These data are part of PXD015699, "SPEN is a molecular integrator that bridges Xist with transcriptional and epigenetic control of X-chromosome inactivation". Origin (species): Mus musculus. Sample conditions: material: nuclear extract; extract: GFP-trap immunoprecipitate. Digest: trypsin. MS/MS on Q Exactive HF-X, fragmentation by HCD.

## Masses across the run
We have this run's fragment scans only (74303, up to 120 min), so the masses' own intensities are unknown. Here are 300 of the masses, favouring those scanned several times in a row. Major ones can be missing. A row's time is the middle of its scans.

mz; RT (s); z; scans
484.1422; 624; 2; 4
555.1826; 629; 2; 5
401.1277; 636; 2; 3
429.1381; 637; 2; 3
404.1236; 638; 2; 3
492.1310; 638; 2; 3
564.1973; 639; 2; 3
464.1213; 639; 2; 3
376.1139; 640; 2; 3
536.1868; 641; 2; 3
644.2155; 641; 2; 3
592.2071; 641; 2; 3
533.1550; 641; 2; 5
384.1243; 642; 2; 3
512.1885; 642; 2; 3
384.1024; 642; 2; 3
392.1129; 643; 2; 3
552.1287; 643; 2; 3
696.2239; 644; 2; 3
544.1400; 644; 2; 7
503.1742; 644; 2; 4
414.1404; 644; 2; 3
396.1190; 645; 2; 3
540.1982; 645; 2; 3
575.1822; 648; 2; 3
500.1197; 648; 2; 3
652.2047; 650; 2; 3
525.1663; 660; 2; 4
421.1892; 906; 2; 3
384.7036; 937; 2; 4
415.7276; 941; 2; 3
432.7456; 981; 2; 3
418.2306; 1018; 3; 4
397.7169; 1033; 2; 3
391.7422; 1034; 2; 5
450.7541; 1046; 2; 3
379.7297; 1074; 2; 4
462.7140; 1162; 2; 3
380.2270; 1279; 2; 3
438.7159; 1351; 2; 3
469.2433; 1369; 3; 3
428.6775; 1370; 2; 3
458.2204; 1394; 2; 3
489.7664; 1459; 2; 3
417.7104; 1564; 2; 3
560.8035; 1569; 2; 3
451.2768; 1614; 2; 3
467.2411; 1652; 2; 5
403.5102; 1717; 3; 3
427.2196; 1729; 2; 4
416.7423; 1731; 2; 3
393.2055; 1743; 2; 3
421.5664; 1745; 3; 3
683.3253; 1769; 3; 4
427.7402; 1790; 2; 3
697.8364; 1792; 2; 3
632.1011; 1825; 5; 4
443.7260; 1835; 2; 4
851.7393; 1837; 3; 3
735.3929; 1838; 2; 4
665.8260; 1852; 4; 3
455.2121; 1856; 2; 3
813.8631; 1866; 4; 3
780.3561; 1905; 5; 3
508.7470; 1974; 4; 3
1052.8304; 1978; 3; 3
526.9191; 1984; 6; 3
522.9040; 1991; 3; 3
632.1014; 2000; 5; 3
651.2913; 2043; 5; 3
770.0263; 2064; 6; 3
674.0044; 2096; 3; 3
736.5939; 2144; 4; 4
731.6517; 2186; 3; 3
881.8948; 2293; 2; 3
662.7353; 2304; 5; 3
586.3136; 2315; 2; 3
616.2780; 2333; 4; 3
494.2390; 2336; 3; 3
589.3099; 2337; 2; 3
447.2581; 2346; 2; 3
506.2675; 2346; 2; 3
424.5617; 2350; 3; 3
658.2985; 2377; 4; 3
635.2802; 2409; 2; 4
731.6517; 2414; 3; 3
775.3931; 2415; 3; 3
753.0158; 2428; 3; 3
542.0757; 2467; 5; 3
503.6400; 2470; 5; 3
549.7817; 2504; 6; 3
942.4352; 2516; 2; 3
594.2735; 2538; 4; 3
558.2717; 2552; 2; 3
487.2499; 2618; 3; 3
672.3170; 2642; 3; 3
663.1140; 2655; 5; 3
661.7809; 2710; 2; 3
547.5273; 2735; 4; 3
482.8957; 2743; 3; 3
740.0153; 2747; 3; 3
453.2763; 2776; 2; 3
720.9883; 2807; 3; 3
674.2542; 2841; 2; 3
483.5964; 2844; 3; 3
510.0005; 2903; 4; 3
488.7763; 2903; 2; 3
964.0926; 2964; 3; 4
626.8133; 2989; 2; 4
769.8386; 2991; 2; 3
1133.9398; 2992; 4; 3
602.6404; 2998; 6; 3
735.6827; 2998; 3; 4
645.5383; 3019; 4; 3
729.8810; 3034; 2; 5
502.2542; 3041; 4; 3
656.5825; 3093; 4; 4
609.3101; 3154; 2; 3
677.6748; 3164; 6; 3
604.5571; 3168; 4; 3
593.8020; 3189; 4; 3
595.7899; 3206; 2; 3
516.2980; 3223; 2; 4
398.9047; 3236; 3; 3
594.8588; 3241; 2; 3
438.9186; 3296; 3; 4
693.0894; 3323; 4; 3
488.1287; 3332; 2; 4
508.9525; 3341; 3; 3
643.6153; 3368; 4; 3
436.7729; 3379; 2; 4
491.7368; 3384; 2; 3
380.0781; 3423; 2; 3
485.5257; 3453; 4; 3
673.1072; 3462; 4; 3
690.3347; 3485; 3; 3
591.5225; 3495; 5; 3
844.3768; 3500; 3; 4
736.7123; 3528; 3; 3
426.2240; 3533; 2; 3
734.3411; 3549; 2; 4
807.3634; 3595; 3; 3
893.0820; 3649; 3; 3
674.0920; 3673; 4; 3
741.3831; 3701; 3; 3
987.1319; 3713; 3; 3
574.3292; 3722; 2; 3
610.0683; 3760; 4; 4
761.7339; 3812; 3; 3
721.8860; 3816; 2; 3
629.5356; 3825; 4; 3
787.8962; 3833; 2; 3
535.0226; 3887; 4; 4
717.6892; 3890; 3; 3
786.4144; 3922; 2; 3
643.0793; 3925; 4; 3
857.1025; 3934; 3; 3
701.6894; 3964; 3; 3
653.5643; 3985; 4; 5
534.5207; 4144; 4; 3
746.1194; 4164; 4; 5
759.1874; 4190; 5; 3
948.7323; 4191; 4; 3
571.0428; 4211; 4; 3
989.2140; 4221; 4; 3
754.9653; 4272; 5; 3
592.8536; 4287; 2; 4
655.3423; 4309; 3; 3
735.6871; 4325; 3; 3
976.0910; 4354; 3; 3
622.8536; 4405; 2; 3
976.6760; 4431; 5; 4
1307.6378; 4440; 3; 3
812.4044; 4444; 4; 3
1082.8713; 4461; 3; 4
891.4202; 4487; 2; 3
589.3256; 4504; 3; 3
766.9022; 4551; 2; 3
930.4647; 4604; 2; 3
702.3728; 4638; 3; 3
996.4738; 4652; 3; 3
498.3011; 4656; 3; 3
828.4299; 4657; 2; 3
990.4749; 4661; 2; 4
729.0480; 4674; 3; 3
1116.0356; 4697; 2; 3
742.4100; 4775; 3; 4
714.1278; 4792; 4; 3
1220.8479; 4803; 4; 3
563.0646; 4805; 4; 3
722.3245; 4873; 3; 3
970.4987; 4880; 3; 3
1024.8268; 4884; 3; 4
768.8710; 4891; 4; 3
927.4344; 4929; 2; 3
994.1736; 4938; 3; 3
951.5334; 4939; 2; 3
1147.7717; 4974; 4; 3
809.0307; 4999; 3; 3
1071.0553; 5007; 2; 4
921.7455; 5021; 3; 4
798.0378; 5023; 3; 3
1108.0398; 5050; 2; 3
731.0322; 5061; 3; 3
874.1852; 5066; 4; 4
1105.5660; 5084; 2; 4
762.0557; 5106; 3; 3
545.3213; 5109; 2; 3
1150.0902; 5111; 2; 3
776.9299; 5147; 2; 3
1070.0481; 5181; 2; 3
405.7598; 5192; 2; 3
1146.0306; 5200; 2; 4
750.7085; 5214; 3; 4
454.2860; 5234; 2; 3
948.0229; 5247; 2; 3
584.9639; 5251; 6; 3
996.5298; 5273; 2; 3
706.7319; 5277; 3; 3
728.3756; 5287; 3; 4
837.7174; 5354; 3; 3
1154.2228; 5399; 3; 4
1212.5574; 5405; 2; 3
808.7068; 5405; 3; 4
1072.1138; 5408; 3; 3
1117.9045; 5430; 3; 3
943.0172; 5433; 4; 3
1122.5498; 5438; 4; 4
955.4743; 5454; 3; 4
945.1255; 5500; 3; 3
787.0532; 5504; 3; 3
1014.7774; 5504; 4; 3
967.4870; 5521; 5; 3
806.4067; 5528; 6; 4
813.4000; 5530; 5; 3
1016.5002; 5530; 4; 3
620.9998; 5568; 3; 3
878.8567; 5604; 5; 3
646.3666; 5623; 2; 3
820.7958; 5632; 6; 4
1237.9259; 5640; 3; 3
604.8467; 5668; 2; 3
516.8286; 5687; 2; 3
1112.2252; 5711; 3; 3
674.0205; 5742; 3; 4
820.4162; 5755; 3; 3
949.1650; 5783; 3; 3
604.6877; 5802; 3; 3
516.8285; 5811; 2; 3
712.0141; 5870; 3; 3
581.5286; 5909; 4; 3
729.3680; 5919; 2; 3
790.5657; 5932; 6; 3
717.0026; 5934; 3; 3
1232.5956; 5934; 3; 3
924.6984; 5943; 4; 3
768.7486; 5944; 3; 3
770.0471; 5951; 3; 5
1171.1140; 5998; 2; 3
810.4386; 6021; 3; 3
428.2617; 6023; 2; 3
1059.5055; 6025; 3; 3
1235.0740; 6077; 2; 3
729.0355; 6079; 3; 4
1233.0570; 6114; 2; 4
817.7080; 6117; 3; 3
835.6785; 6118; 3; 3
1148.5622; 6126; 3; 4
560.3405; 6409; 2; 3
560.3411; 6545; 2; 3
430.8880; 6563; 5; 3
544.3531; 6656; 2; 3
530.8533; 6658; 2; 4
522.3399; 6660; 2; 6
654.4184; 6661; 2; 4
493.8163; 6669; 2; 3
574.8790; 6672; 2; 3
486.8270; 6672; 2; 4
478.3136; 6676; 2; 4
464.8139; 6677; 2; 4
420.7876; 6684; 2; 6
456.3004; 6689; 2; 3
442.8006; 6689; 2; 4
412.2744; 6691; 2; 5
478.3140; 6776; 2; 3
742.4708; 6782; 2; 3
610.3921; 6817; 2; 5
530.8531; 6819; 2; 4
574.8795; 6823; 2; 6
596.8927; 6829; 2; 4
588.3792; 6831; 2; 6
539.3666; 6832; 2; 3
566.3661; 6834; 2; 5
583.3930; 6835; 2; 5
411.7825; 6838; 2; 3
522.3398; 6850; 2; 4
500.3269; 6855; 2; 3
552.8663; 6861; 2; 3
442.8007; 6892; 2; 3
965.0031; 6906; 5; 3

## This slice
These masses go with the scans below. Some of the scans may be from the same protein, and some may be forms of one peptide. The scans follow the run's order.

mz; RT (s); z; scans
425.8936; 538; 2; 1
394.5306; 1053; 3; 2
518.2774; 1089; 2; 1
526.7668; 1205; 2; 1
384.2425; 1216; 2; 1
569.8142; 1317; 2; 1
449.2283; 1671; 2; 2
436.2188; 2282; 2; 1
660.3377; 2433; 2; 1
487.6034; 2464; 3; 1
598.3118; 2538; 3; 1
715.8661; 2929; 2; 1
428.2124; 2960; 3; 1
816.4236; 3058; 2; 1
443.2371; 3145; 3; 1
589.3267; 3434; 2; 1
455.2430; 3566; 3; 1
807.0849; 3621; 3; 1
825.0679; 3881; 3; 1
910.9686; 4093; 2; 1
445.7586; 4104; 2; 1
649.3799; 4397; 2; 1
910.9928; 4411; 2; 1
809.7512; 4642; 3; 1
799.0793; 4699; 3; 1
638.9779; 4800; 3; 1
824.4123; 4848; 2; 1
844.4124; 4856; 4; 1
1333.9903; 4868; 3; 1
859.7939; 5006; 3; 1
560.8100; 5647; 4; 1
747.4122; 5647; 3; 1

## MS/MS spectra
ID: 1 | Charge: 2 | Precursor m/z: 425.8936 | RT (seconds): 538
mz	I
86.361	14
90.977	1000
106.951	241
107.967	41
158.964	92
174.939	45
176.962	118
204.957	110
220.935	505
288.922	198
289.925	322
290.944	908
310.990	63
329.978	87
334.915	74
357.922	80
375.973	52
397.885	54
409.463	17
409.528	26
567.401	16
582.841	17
Peptide candidates: unidentified

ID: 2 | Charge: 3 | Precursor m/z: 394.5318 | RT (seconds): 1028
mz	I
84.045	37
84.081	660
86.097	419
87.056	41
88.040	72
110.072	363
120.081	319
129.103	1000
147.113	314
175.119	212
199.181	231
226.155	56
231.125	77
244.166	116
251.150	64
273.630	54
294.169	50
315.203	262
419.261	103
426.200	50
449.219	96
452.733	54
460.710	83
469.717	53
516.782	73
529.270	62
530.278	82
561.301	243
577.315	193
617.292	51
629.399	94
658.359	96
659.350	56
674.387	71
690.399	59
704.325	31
Peptide candidates:
* HRDHSAFSPK - 99%
Protein: RNA-binding protein 48 (Rbm48, Q8K2X2)
What each peak is: 84.081 = immonium K-NH3; 88.040 = immonium D; 110.072 = immonium H; 120.081 = immonium F; 129.103 = y1-H2O; 147.113 = y1; 226.155 = y2-H2O; 231.125 = y4-NH3^2+; 244.166 = y2; 273.630 = b4^2+; 294.169 = b2; 426.200 = b7^2+; 460.710 = b8-H2O^2+; 469.717 = b8^2+; 704.325 = b6

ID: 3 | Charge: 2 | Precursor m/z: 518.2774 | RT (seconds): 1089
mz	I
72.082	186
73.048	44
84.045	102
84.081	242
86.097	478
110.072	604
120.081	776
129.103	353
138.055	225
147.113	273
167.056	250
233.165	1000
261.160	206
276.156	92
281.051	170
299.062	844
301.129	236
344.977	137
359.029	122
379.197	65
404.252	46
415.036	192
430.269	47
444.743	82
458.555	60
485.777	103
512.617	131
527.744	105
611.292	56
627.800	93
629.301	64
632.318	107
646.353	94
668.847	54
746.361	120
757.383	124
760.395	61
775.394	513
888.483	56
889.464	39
Peptide candidates:
* FIEQNKEK - 99%
Protein: Structural maintenance of chromosomes protein 4 (Smc4, Q8CG47)
What each peak is: 84.045 = immonium E-H2O; 84.081 = immonium K-NH3; 86.097 = immonium L/I; 120.081 = immonium F; 129.103 = y1-H2O; 147.113 = y1; 233.165 = a2; 261.160 = b2; 276.156 = y2; 379.197 = y6-H2O^2+; 404.252 = y3; 444.743 = y7^2+; 646.353 = y5; 757.383 = y6-H2O; 760.395 = b6; 775.394 = y6; 888.483 = y7

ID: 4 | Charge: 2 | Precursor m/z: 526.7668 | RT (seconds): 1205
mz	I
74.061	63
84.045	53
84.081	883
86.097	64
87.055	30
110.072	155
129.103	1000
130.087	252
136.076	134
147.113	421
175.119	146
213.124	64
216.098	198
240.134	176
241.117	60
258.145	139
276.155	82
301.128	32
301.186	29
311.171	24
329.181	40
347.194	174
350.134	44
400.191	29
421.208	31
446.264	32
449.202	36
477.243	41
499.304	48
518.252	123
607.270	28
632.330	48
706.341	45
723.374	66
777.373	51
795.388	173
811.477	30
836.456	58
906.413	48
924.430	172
Peptide candidates:
* KEYDAVAEK - 99%
Protein: Structural maintenance of chromosomes protein 4 (Smc4, Q8CG47)
What each peak is: 84.045 = immonium E-H2O; 84.081 = immonium K-NH3; 129.103 = y1-H2O; 130.087 = y1-NH3; 136.076 = immonium Y; 147.113 = y1; 240.134 = b2-H2O; 241.117 = b2-NH3; 258.145 = b2; 276.155 = y2; 329.181 = y3-H2O; 347.194 = y3; 350.134 = int. YDA; 421.208 = b3; 446.264 = y4; 449.202 = int. YDAV; 518.252 = p-NH3^2+; 607.270 = b5; 632.330 = y6; 706.341 = b6; 777.373 = b7; 795.388 = y7; 906.413 = b8; 924.430 = y8

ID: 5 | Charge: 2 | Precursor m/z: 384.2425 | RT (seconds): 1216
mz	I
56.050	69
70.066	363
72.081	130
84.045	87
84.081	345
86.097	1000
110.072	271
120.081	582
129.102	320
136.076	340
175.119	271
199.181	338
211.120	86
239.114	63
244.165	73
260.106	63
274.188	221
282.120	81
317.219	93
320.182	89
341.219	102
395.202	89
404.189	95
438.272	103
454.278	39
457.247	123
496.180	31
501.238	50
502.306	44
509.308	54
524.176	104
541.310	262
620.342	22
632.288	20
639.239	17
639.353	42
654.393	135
Peptide candidates:
* IISHGIK - 95%
Protein: Inhibitor of Bruton tyrosine kinase (Ibtk, Q6ZPR6)
What each peak is: 84.081 = immonium K-NH3; 86.097 = immonium L/I; 110.072 = immonium H; 129.102 = y1-H2O; 199.181 = a2; 282.120 = int. SHG; 317.219 = y3; 395.202 = int. ISHG; 454.278 = y4; 541.310 = y5; 654.393 = y6

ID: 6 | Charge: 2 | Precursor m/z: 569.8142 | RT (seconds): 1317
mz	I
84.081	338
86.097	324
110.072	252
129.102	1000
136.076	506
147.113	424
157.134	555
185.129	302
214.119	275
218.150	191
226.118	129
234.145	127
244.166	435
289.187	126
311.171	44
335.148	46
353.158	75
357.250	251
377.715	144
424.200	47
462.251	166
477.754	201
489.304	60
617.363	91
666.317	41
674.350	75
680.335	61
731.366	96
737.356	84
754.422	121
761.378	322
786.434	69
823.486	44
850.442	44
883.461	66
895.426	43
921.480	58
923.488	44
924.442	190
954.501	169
Peptide candidates:
* AIAEHQSLAAK - 99%
Protein: CWF19-like protein 2 (Cwf19l2, Q8BG79)
What each peak is: 84.081 = immonium K-NH3; 86.097 = immonium L/I; 110.072 = immonium H; 129.102 = y1-H2O; 147.113 = y1; 157.134 = a2; 185.129 = b2; 218.150 = y2; 289.187 = y3; 335.148 = int. HQS-H2O; 353.158 = int. HQS; 377.715 = y7^2+; 477.754 = y9^2+; 489.304 = y5; 617.363 = y6; 737.356 = b7; 754.422 = y7; 850.442 = b8; 883.461 = y8; 921.480 = b9; 954.501 = y9

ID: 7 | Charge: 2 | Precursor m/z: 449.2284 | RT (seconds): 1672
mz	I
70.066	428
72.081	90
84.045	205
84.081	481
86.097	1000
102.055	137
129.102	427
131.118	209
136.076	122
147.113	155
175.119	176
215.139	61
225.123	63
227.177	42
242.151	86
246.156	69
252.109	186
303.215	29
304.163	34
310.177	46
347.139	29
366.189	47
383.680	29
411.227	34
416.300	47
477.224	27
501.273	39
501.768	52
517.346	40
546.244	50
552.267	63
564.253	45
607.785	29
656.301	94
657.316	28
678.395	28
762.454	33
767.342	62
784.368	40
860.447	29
Peptide candidates:
* LQMNTYK - 99%
Protein: RNA-binding protein 48 (Rbm48, Q8K2X2)
What each peak is: 84.045 = immonium Q-NH3; 84.081 = immonium K-NH3; 86.097 = immonium L/I; 129.102 = y1-H2O; 136.076 = immonium Y; 147.113 = y1; 225.123 = b2-NH3; 242.151 = b2; 310.177 = y2; 347.139 = int. MNT; 383.680 = y6-H2O^2+; 411.227 = y3; 656.301 = y5; 767.342 = y6-NH3; 784.368 = y6

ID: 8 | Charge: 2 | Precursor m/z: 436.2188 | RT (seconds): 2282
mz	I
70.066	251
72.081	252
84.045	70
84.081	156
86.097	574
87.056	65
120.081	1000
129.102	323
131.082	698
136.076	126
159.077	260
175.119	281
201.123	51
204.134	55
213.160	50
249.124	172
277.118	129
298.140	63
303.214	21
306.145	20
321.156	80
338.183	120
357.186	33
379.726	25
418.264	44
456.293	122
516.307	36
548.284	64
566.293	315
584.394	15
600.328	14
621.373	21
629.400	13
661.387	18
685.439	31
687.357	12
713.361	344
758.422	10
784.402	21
Peptide candidates:
* SAFEVYR - 99%
Protein: Inhibitor of Bruton tyrosine kinase (Ibtk, Q6ZPR6)
What each peak is: 72.081 = immonium V; 84.045 = immonium E-H2O; 120.081 = immonium F; 131.082 = a2; 136.076 = immonium Y; 159.077 = b2; 175.119 = y1; 249.124 = int. FE-CO; 277.118 = int. FE; 306.145 = b3; 321.156 = y2-NH3; 338.183 = y2; 357.186 = y5^2+; 548.284 = y4-H2O; 566.293 = y4; 713.361 = y5; 784.402 = y6

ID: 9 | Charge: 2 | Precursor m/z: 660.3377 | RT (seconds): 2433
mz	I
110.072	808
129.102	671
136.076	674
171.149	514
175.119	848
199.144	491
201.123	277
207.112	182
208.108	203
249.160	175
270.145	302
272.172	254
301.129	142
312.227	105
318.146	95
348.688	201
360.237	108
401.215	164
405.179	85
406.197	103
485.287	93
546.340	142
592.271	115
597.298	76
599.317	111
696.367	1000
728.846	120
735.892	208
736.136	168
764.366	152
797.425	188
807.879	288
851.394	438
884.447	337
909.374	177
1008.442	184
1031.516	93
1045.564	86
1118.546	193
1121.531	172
Peptide candidates:
* VTSFSTPPTPER at M+1 - 90%
What each peak is: 175.119 = y1; 201.123 = b2; 270.145 = b3-H2O; 348.688 = y6^2+; 401.215 = y3; 599.317 = y5; 696.367 = y6; 884.447 = y8; 1031.516 = y9; 1118.546 = y10

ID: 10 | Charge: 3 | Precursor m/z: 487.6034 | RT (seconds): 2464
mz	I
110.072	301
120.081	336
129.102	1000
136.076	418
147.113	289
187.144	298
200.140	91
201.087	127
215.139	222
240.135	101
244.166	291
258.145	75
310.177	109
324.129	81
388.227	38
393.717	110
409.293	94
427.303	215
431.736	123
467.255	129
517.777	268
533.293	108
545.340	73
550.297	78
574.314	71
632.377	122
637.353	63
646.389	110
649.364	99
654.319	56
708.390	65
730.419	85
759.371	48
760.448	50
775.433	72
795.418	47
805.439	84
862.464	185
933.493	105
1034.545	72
Peptide candidates:
* EALITASETLKER - 99%
Protein: Structural maintenance of chromosomes protein 4 (Smc4, Q8CG47)
What each peak is: 201.087 = b2; 431.736 = y7^2+; 467.255 = y8^2+; 517.777 = y9^2+; 545.340 = y4; 574.314 = y10^2+; 646.389 = y5; 775.433 = y6; 862.464 = y7; 933.493 = y8; 1034.545 = y9

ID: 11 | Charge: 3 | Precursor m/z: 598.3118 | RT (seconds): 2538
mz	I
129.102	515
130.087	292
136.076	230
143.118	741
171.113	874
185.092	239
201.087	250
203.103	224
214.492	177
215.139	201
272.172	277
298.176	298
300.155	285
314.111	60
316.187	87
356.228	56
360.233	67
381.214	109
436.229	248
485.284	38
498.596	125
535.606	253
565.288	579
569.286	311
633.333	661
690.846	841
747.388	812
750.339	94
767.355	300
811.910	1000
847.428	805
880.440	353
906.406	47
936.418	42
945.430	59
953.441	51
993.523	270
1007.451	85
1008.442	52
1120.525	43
Peptide candidates:
* VAELDKITSERDNFR - 99%
Protein: Structural maintenance of chromosomes protein 4 (Smc4, Q8CG47)
What each peak is: 143.118 = a2; 171.113 = b2; 201.087 = int. AE; 215.139 = int. IT; 300.155 = b3; 436.229 = y3; 498.596 = y12^3+; 565.288 = y14^3+; 569.286 = y9^2+; 633.333 = y10^2+; 690.846 = y11^2+; 747.388 = y12^2+; 811.910 = y13^2+; 847.428 = y14^2+; 906.406 = y7-NH3; 1007.451 = y8-NH3

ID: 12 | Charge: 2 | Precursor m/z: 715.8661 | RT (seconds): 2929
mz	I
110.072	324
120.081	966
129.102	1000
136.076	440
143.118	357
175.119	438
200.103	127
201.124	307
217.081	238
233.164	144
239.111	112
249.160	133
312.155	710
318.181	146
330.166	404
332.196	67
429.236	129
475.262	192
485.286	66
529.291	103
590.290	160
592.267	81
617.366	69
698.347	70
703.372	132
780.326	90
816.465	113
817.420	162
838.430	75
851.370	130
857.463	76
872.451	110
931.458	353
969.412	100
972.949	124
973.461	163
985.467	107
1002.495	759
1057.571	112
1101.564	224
Peptide candidates:
* DTLVANNLDQATR - 99%
Protein: Structural maintenance of chromosomes protein 4 (Smc4, Q8CG47)
What each peak is: 175.119 = y1; 200.103 = int. QA; 217.081 = b2; 312.155 = b3-H2O; 330.166 = b3; 429.236 = b4; 475.262 = y4; 590.290 = y5; 703.372 = y6; 817.420 = y7; 931.458 = y8; 985.467 = y9-NH3; 1002.495 = y9; 1101.564 = y10

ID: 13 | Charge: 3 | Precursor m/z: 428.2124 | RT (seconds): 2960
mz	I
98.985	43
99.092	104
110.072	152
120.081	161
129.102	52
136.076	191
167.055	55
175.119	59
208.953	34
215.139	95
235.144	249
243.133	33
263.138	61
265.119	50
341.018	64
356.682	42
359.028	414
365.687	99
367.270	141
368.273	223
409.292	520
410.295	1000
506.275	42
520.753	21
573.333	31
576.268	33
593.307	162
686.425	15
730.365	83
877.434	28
Peptide candidates:
* LEYFHSMLSR - 99%
Protein: Inhibitor of Bruton tyrosine kinase (Ibtk, Q6ZPR6)
What each peak is: 110.072 = immonium H; 120.081 = immonium F; 136.076 = immonium Y; 175.119 = y1; 215.139 = a2; 243.133 = b2; 356.682 = y6-H2O^2+; 365.687 = y6^2+; 506.275 = y4; 520.753 = y8^2+; 576.268 = y9-H2O^2+; 593.307 = y5; 730.365 = y6; 877.434 = y7

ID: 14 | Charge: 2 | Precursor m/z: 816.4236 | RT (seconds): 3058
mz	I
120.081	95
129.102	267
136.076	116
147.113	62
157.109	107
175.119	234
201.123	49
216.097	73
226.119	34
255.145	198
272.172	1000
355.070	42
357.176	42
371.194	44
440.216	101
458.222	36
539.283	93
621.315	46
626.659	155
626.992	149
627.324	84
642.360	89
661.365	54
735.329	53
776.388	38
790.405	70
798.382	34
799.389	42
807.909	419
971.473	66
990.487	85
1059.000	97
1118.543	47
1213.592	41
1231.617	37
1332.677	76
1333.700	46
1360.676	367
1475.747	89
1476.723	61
Peptide candidates:
* RYVLEEAEQLEPR - 99%
Protein: Pre-mRNA-splicing factor 38A (Prpf38a, Q4FK66)
What each peak is: 136.076 = immonium Y; 157.109 = y1-H2O; 175.119 = y1; 255.145 = y2-NH3; 272.172 = y2; 371.194 = int. EQL; 642.360 = y5; 661.365 = b5; 790.405 = b6; 807.909 = p-NH3^2+; 971.473 = y8; 990.487 = b8; 1118.543 = b9; 1213.592 = y10; 1231.617 = b10; 1332.677 = a11; 1360.676 = b11; 1475.747 = y12

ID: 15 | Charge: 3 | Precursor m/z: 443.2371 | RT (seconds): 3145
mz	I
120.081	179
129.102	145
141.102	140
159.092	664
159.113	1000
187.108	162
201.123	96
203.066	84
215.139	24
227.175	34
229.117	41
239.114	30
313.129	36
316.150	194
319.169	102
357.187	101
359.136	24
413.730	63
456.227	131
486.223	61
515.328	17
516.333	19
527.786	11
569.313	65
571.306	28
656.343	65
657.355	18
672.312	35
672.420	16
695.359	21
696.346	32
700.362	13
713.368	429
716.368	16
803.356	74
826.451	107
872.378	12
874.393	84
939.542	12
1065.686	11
Peptide candidates:
* SVSDLIGSLHSGR - 99%
Protein: DNA repair endonuclease XPF (Ercc4, Q9QZD4)
What each peak is: 159.113 = a2; 187.108 = b2; 201.123 = int. SL; 203.066 = int. SD; 227.175 = int. LI; 229.117 = int. DL; 316.150 = int. SDL; 319.169 = y3; 357.187 = y7^2+; 413.730 = y8^2+; 456.227 = y4; 527.786 = y10^2+; 569.313 = y5; 571.306 = y11^2+; 656.343 = y6; 695.359 = y7-H2O; 696.346 = y7-NH3; 713.368 = y7; 826.451 = y8; 939.542 = y9
Further peaks fit a co-eluting peptide: DGWPAMCIHGDK (3+), giving 359.136 = b3; 672.312 = y6; 803.356 = y7; 874.393 = y8

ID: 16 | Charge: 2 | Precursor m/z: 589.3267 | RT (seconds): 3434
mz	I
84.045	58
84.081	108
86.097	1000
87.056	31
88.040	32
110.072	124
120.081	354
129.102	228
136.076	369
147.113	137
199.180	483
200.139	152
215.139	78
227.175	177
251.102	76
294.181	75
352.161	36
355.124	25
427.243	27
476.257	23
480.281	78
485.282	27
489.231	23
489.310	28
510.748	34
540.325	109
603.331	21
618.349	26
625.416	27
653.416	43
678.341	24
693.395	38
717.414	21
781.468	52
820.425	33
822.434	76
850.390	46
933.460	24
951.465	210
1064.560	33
Peptide candidates:
* LLEENVSVFK - 99%
Protein: Structural maintenance of chromosomes protein 4 (Smc4, Q8CG47)
What each peak is: 84.045 = immonium E-H2O; 84.081 = immonium K-NH3; 86.097 = immonium L/I; 87.056 = immonium N; 120.081 = immonium F; 129.102 = y1-H2O; 147.113 = y1; 199.180 = a2; 227.175 = b2; 294.181 = y2; 480.281 = y4; 693.395 = y6; 822.434 = y7; 933.460 = y8-H2O; 1064.560 = y9

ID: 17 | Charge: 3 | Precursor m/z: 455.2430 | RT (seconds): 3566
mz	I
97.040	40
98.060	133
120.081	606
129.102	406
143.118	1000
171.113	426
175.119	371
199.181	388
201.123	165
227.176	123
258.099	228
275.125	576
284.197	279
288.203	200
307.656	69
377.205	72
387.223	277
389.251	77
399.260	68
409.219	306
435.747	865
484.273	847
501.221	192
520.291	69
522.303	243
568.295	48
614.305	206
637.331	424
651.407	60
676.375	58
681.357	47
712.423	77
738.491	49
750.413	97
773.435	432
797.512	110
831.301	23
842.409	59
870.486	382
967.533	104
Peptide candidates:
* HHPELLDLFSR - 99%
Protein: Inhibitor of Bruton tyrosine kinase (Ibtk, Q6ZPR6)
What each peak is: 120.081 = immonium F; 175.119 = y1; 275.125 = b2; 307.656 = b5^2+; 409.219 = y3; 501.221 = b4; 522.303 = y4; 568.295 = int. PELLD; 614.305 = b5; 637.331 = y5; 750.413 = y6; 842.409 = b7

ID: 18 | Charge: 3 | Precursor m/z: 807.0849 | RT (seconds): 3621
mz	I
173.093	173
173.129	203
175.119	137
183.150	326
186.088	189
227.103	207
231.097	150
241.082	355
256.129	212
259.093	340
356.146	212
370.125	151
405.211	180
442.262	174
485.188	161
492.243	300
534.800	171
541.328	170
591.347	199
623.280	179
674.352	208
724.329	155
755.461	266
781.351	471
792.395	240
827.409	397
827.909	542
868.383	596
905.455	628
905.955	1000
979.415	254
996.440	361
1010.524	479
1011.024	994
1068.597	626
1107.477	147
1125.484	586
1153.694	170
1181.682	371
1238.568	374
Peptide candidates:
* WRVVTLQGQIIEQSGTMSGGGSK - 99%
Protein: Structural maintenance of chromosomes protein 4 (Smc4, Q8CG47)
What each peak is: 186.088 = int. QG; 405.211 = y5; 442.262 = b3; 492.243 = y6; 534.800 = b9^2+; 541.328 = b4; 591.347 = b10^2+; 623.280 = y7; 724.329 = y8; 755.461 = b6; 781.351 = y9; 868.383 = y10; 979.415 = y11-NH3; 996.440 = y11; 1068.597 = b9; 1107.477 = y12-H2O; 1125.484 = y12; 1181.682 = b10; 1238.568 = y13

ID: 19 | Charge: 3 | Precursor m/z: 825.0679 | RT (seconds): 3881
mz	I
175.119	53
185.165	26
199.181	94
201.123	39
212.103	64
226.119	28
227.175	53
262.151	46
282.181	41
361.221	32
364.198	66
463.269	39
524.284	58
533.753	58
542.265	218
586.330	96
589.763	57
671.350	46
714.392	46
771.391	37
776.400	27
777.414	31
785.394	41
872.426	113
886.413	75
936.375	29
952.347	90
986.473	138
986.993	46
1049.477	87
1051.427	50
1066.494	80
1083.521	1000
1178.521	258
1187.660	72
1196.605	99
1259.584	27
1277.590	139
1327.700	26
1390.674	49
Peptide candidates:
* IIDKEGDDYEVLPNSNFYVSR - 99%
Protein: Structural maintenance of chromosomes protein 4 (Smc4, Q8CG47)
What each peak is: 175.119 = y1; 199.181 = a2; 212.103 = int. PN; 227.175 = b2; 262.151 = y2; 361.221 = y3; 524.284 = y4; 533.753 = y9-NH3^2+; 542.265 = y9^2+; 589.763 = b10^2+; 671.350 = y5; 771.391 = b7; 785.394 = y6; 872.426 = y7; 886.413 = b8; 986.473 = y8; 1049.477 = b9; 1066.494 = y18^2+; 1083.521 = y9; 1178.521 = b10; 1196.605 = y10; 1259.584 = b11-H2O; 1277.590 = b11; 1390.674 = b12

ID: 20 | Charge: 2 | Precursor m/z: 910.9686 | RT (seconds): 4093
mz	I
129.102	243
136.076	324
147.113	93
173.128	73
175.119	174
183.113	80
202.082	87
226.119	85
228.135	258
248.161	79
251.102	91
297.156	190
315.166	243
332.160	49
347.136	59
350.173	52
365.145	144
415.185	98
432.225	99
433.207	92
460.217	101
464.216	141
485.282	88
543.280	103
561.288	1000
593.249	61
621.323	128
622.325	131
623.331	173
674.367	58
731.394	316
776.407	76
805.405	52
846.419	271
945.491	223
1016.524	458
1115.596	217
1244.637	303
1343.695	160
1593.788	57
Peptide candidates:
* INSYVEVAVDGLPSETK - 99%
Protein: NEDD4-like E3 ubiquitin-protein ligase WWP2 (Wwp2, Q9DBH0)
What each peak is: 129.102 = y1-H2O; 136.076 = immonium Y; 147.113 = y1; 202.082 = int. NS; 228.135 = b2; 248.161 = y2; 251.102 = int. SY; 297.156 = b3-H2O; 315.166 = b3; 332.160 = int. SYV-H2O; 347.136 = int. NSY-H2O; 350.173 = int. SYV; 365.145 = int. NSY; 415.185 = int. PSET; 460.217 = b4-H2O; 464.216 = int. NSYV; 543.280 = y5-H2O; 561.288 = y5; 674.367 = y6; 731.394 = y7; 805.405 = b7; 846.419 = y8; 945.491 = y9; 1016.524 = y10; 1115.596 = y11; 1244.637 = y12; 1343.695 = y13; 1593.788 = y15

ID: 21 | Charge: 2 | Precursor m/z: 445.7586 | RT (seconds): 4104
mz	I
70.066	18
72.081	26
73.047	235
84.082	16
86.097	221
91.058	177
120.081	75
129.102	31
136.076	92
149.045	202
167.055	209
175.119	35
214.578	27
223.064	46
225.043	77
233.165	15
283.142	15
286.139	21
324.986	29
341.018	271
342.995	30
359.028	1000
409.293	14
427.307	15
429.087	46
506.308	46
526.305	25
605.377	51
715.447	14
Peptide candidates:
* DGIVFALR - 65%
Protein: DNA annealing helicase and endonuclease ZRANB3 (Zranb3, Q6NZP1), if the peptide is right
What each peak is: 72.081 = immonium V; 86.097 = immonium L/I; 120.081 = immonium F; 175.119 = y1; 286.139 = b3; 506.308 = y4; 605.377 = y5

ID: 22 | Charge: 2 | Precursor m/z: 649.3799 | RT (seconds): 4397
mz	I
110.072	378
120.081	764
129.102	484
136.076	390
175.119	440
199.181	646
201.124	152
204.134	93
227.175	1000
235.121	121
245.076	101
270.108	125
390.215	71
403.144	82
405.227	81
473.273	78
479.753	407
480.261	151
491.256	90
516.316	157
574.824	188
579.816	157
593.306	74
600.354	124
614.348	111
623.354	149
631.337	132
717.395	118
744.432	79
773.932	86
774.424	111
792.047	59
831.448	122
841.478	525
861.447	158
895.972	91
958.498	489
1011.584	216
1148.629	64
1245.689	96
Peptide candidates:
* LLLPSSSPLWGK - 99%
Protein: Nucleolar complex protein 2 homolog (Noc2l, Q9WV70)
What each peak is: 129.102 = y1-H2O; 199.181 = a2; 204.134 = y2; 227.175 = b2; 390.215 = y3; 479.753 = y9^2+; 600.354 = y5; 861.447 = y8; 958.498 = y9
Further peaks fit a co-eluting peptide: GTEDITSPHGIPLDLLDR (3+), giving 175.119 = y1; 403.144 = b4; 516.316 = y4; 631.337 = y5; 841.478 = y7; 1011.584 = y9; 1245.689 = y11

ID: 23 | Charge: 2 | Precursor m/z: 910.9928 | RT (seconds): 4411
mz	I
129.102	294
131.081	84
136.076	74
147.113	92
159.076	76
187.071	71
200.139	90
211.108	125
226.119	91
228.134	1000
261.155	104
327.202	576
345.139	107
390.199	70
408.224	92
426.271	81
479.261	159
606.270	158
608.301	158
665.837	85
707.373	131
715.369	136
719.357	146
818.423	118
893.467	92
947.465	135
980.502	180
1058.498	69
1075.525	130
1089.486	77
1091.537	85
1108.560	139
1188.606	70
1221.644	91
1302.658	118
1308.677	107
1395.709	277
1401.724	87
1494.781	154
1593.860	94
Peptide candidates:
* VQVVSSLQSSVVEAFNK - 99%
Protein: Zinc finger protein 532 (Znf532, Q6NXK2)
What each peak is: 129.102 = y1-H2O; 147.113 = y1; 200.139 = a2; 211.108 = b2-NH3; 228.134 = b2; 261.155 = y2; 327.202 = b3; 408.224 = y3; 426.271 = b4; 479.261 = y4; 608.301 = y5; 707.373 = y6; 893.467 = y8; 980.502 = y9; 1091.537 = y10-NH3; 1108.560 = y10; 1221.644 = y11; 1308.677 = y12; 1395.709 = y13; 1494.781 = y14
Further peaks fit a co-eluting peptide: SAGELKEMQDKIVNLQEVLSENEK (3+), giving 159.076 = b2; 345.139 = b4; 390.199 = y3; 606.270 = y5; 719.357 = y6; 818.423 = y7; 947.465 = y8; 1075.525 = y9; 1089.486 = b10; 1188.606 = y10; 1302.658 = y11; 1401.724 = y12

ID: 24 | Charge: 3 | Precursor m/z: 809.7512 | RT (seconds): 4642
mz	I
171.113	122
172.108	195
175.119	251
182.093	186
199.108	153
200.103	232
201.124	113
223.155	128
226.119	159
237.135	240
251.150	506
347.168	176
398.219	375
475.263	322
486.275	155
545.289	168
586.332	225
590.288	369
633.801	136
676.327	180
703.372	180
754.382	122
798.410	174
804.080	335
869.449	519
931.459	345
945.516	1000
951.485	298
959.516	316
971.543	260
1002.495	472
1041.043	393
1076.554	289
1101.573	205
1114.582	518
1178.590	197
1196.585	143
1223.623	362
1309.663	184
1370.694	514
Against scan 12, the neutral mass is about 996.51 Da heavier. Recurring here: that scan's y1, y4, y5, y6, y8, y9 and y10.
Peptide candidates:
* QAFYFALRDTLVANNLDQATR - 99%
Protein: Structural maintenance of chromosomes protein 4 (Smc4, Q8CG47)
What each peak is: 171.113 = int. VA; 172.108 = a2; 175.119 = y1; 182.093 = b2-H2O; 200.103 = b2; 347.168 = b3; 475.263 = y4; 590.288 = y5; 703.372 = y6; 804.080 = p-NH3^3+; 931.459 = y8; 959.516 = y17^2+; 1002.495 = y9; 1041.043 = b18^2+; 1076.554 = b19^2+; 1101.573 = y10; 1114.582 = y19^2+; 1196.585 = b10-NH3; 1309.663 = b11-NH3

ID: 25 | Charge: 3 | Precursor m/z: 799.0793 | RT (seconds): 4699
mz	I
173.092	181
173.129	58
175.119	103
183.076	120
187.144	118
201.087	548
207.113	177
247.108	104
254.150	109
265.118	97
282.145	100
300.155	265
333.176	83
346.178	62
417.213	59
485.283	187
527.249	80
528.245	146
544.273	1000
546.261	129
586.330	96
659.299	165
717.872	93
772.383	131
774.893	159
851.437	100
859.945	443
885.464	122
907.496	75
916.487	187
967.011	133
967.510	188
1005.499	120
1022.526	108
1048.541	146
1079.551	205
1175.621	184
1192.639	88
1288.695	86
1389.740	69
Peptide candidates:
* EAVYTLGLNGGQLGHLLDPNGEK - 99%
Protein: Inhibitor of Bruton tyrosine kinase (Ibtk, Q6ZPR6)
What each peak is: 173.092 = a2; 183.076 = b2-H2O; 201.087 = b2; 247.108 = int. YT-H2O; 265.118 = int. YT; 282.145 = b3-H2O; 300.155 = b3; 333.176 = y3; 527.249 = y5-NH3; 544.273 = y5; 546.261 = b5-H2O; 659.299 = y6; 717.872 = y14^2+; 772.383 = y7; 774.893 = y15^2+; 851.437 = y17-NH3^2+; 859.945 = y17^2+; 885.464 = y8; 916.487 = y18^2+; 967.011 = y19^2+; 967.510 = y19^2+ isotope; 1005.499 = y9-NH3; 1022.526 = y9; 1048.541 = y20^2+; 1079.551 = y10; 1192.639 = y11

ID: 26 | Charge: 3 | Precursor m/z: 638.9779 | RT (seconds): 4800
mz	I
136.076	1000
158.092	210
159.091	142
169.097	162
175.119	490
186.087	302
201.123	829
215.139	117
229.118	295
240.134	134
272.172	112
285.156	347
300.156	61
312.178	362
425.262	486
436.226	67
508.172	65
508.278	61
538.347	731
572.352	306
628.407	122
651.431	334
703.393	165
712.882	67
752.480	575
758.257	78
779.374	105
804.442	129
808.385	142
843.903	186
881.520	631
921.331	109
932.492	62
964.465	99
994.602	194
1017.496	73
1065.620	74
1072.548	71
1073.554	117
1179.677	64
Peptide candidates:
* DLAGQLTDHDWNLFNR - 90%
Protein: Rap guanine nucleotide exchange factor 3 (Rapgef3, Q8VCC8)
What each peak is: 158.092 = y1-NH3; 159.091 = immonium W; 175.119 = y1; 201.123 = a2; 229.118 = b2; 300.156 = b3; 436.226 = y3; 808.385 = y13^2+; 843.903 = y14^2+; 964.465 = y7

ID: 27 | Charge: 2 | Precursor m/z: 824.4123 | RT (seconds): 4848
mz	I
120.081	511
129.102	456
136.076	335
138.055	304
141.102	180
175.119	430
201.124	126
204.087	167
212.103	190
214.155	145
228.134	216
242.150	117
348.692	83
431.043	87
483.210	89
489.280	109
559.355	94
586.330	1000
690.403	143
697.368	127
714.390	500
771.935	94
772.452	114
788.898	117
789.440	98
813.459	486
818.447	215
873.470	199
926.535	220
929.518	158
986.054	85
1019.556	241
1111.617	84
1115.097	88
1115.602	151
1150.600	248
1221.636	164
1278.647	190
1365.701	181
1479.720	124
Peptide candidates:
* APNSGAMETVMGLITR - 99%
Protein: DNA annealing helicase and endonuclease ZRANB3 (Zranb3, Q6NZP1)
What each peak is: 141.102 = a2; 175.119 = y1; 559.355 = y5; 690.403 = y6; 772.452 = y7-NH3; 788.898 = y15^2+; 1019.556 = y9; 1150.600 = y10; 1221.636 = y11; 1278.647 = y12; 1365.701 = y13; 1479.720 = y14

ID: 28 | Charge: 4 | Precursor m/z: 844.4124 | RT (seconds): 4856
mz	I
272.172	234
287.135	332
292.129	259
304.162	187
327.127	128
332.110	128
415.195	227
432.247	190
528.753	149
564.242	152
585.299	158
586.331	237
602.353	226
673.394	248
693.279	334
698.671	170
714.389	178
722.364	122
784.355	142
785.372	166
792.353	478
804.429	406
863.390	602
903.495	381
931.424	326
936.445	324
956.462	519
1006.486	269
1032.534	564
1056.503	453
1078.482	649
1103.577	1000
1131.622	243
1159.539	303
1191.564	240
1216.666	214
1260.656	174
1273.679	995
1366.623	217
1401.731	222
Peptide candidates:
* QIKDGGLPEESAHVSSFEVTALSQAVEEMER at M+1 - 90%
Protein: Serine/threonine-protein kinase RIO2 (Riok2, Q9CQS5)
What each peak is: 287.135 = y2-NH3; 304.162 = y2; 564.242 = y4; 693.279 = y5; 722.364 = b14-H2O^2+; 792.353 = y6; 863.390 = y7; 956.462 = b18^2+; 1006.486 = y18^2+; 1056.503 = b20^2+; 1078.482 = y9; 1191.564 = y10

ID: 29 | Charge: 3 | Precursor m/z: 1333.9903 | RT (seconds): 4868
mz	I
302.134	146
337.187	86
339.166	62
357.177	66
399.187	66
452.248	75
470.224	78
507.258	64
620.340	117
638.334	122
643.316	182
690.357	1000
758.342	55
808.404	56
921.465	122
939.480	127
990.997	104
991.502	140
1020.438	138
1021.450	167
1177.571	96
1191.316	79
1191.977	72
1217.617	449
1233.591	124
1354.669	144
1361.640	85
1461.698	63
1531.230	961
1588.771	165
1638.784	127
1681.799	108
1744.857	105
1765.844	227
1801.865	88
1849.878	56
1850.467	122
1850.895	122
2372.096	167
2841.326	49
Peptide candidates:
* TEAPAPASTIPQESWPGPTTPSPTSRPPWAVDPAFAER - 60%
Protein: PDZ and LIM domain protein 7 (Pdlim7, Q3TJD7), if the peptide is right
What each peak is: 302.134 = b3; 337.187 = int. APAP; 357.177 = int. PAST; 399.187 = b4; 470.224 = b5; 690.357 = y6; 921.465 = b10-H2O; 939.480 = b10; 990.997 = y18^2+; 991.502 = y18^2+ isotope; 1217.617 = y23^2+; 1531.230 = y28^2+; 1681.799 = y31^2+; 1765.844 = y33^2+

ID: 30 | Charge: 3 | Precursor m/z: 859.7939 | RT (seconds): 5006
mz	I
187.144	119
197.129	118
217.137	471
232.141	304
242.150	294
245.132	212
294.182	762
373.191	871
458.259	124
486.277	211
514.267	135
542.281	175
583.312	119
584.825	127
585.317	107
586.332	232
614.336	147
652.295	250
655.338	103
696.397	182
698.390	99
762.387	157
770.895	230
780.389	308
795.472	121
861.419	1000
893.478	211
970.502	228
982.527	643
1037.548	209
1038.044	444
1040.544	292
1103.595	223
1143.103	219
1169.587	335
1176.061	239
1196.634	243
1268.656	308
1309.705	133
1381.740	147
Peptide candidates:
* MLQIQPEKDIIVEFIKNEDFK - 99%
Protein: Pre-mRNA-splicing factor 38A (Prpf38a, Q4FK66)
What each peak is: 217.137 = a2; 242.150 = int. LQ; 245.132 = b2; 294.182 = y2; 373.191 = b3; 486.277 = b4; 542.281 = b9^2+; 583.312 = int. PEKDI; 614.336 = b5; 652.295 = y5; 696.397 = int. PEKDII; 762.387 = y6-H2O; 780.389 = y6; 893.478 = y7; 982.527 = y16^2+; 1037.548 = y17-H2O^2+; 1038.044 = y17-NH3^2+; 1040.544 = y8; 1169.587 = y9; 1196.634 = b10; 1268.656 = y10; 1381.740 = y11

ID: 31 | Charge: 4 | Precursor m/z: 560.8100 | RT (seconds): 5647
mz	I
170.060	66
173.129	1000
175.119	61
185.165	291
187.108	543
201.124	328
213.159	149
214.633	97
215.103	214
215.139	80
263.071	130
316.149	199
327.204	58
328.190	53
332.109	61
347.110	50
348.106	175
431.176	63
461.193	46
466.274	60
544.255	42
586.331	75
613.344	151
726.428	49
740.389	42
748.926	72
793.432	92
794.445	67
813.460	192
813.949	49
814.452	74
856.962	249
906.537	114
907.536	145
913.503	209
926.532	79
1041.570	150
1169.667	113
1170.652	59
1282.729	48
Peptide candidates:
* SLDVLSEDVLKDLSIFYRK - 99%
Protein: Inhibitor of Bruton tyrosine kinase (Ibtk, Q6ZPR6)
What each peak is: 173.129 = a2; 185.165 = int. VL-CO; 187.108 = int. DV-CO; 201.124 = b2; 213.159 = int. VL; 215.103 = int. DV; 316.149 = b3; 332.109 = int. SED; 431.176 = int. SEDV; 466.274 = y3; 613.344 = y4; 726.428 = y5; 748.926 = y12^2+; 813.460 = y6; 856.962 = y14^2+; 913.503 = y15^2+; 1041.570 = y8; 1169.667 = y9

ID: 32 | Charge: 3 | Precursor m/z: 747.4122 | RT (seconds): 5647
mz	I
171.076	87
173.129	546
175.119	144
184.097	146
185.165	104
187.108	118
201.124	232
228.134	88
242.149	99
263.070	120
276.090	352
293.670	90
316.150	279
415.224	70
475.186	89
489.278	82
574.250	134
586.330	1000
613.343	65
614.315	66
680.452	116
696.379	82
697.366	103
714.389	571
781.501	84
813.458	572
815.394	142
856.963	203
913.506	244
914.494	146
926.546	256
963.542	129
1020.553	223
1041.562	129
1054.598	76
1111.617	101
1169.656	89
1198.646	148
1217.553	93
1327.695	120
Same neutral mass as scan 31, at another charge and at about the same time. The peaks in common include scan 31's b2, b3, y4, y6, y8, y9, y14^2+ and y15^2+.
Peptide candidates:
* SLDVLSEDVLKDLSIFYRK - 99%
Protein: Inhibitor of Bruton tyrosine kinase (Ibtk, Q6ZPR6)
What each peak is: 173.129 = a2; 201.124 = b2; 316.150 = b3; 415.224 = b4; 613.343 = y4; 714.389 = b13^2+; 813.458 = y6; 856.963 = y14^2+; 913.506 = y15^2+; 926.546 = y7; 1020.553 = y17^2+; 1041.562 = y8; 1169.656 = y9

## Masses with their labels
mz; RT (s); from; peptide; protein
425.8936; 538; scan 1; unknown; -
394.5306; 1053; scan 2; HRDHSAFSPK; Rbm48
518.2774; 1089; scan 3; FIEQNKEK; Smc4
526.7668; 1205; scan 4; KEYDAVAEK; Smc4
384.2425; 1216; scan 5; IISHGIK; Ibtk
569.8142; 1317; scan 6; AIAEHQSLAAK; Cwf19l2
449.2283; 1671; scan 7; LQMNTYK; Rbm48
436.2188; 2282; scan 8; SAFEVYR; Ibtk
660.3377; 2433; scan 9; VTSFSTPPTPER at M+1; -
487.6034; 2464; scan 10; EALITASETLKER; Smc4
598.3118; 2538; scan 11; VAELDKITSERDNFR; Smc4
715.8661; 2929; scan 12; DTLVANNLDQATR; Smc4
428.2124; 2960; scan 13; LEYFHSMLSR; Ibtk
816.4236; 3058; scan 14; RYVLEEAEQLEPR; Prpf38a
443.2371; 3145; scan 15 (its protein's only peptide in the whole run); SVSDLIGSLHSGR; Ercc4 (rests on one peptide)
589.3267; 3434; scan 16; LLEENVSVFK; Smc4
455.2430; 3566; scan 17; HHPELLDLFSR; Ibtk
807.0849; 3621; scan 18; WRVVTLQGQIIEQSGTMSGGGSK; Smc4
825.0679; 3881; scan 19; IIDKEGDDYEVLPNSNFYVSR; Smc4
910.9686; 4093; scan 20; INSYVEVAVDGLPSETK; Wwp2
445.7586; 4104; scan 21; DGIVFALR (uncertain); Zranb3, if the peptide is right
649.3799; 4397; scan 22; LLLPSSSPLWGK; Noc2l
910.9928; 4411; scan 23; VQVVSSLQSSVVEAFNK; Znf532
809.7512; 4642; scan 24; QAFYFALRDTLVANNLDQATR; Smc4
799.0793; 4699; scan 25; EAVYTLGLNGGQLGHLLDPNGEK; Ibtk
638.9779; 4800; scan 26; DLAGQLTDHDWNLFNR; Rapgef3
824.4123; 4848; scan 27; APNSGAMETVMGLITR; Zranb3
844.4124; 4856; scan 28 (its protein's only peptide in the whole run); QIKDGGLPEESAHVSSFEVTALSQAVEEMER at M+1; Riok2 (rests on one peptide)
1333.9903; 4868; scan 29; TEAPAPASTIPQESWPGPTTPSPTSRPPWAVDPAFAER (uncertain); Pdlim7, if the peptide is right
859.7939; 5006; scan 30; MLQIQPEKDIIVEFIKNEDFK; Prpf38a
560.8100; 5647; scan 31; SLDVLSEDVLKDLSIFYRK; Ibtk
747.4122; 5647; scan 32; SLDVLSEDVLKDLSIFYRK; Ibtk

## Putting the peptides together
- Scans 2 and 7: 2 peptides of RNA-binding protein 48 (Rbm48, Q8K2X2). These scans cover residues 241-257 of its 371 residues.
- Scans 3, 4, 10, 11, 12, 16, 18, 19 and 24: 9 peptides of Structural maintenance of chromosomes protein 4 (Smc4, Q8CG47). These scans cover residues 165-185, 380-387, 523-535, 704-724, 733-755, 856-874 and 1105-1119 of its 1286 residues.
- Scans 5, 8, 13, 17, 25, 31 and 32: 6 peptides of Inhibitor of Bruton tyrosine kinase (Ibtk, Q6ZPR6). These scans cover residues 164-174, 302-324, 682-688, 792-801, 912-930 and 1146-1152 of its 1352 residues.
- Scans 14 and 30: 2 peptides of Pre-mRNA-splicing factor 38A (Prpf38a, Q4FK66). These scans cover residues 77-97 and 168-180 of its 312 residues.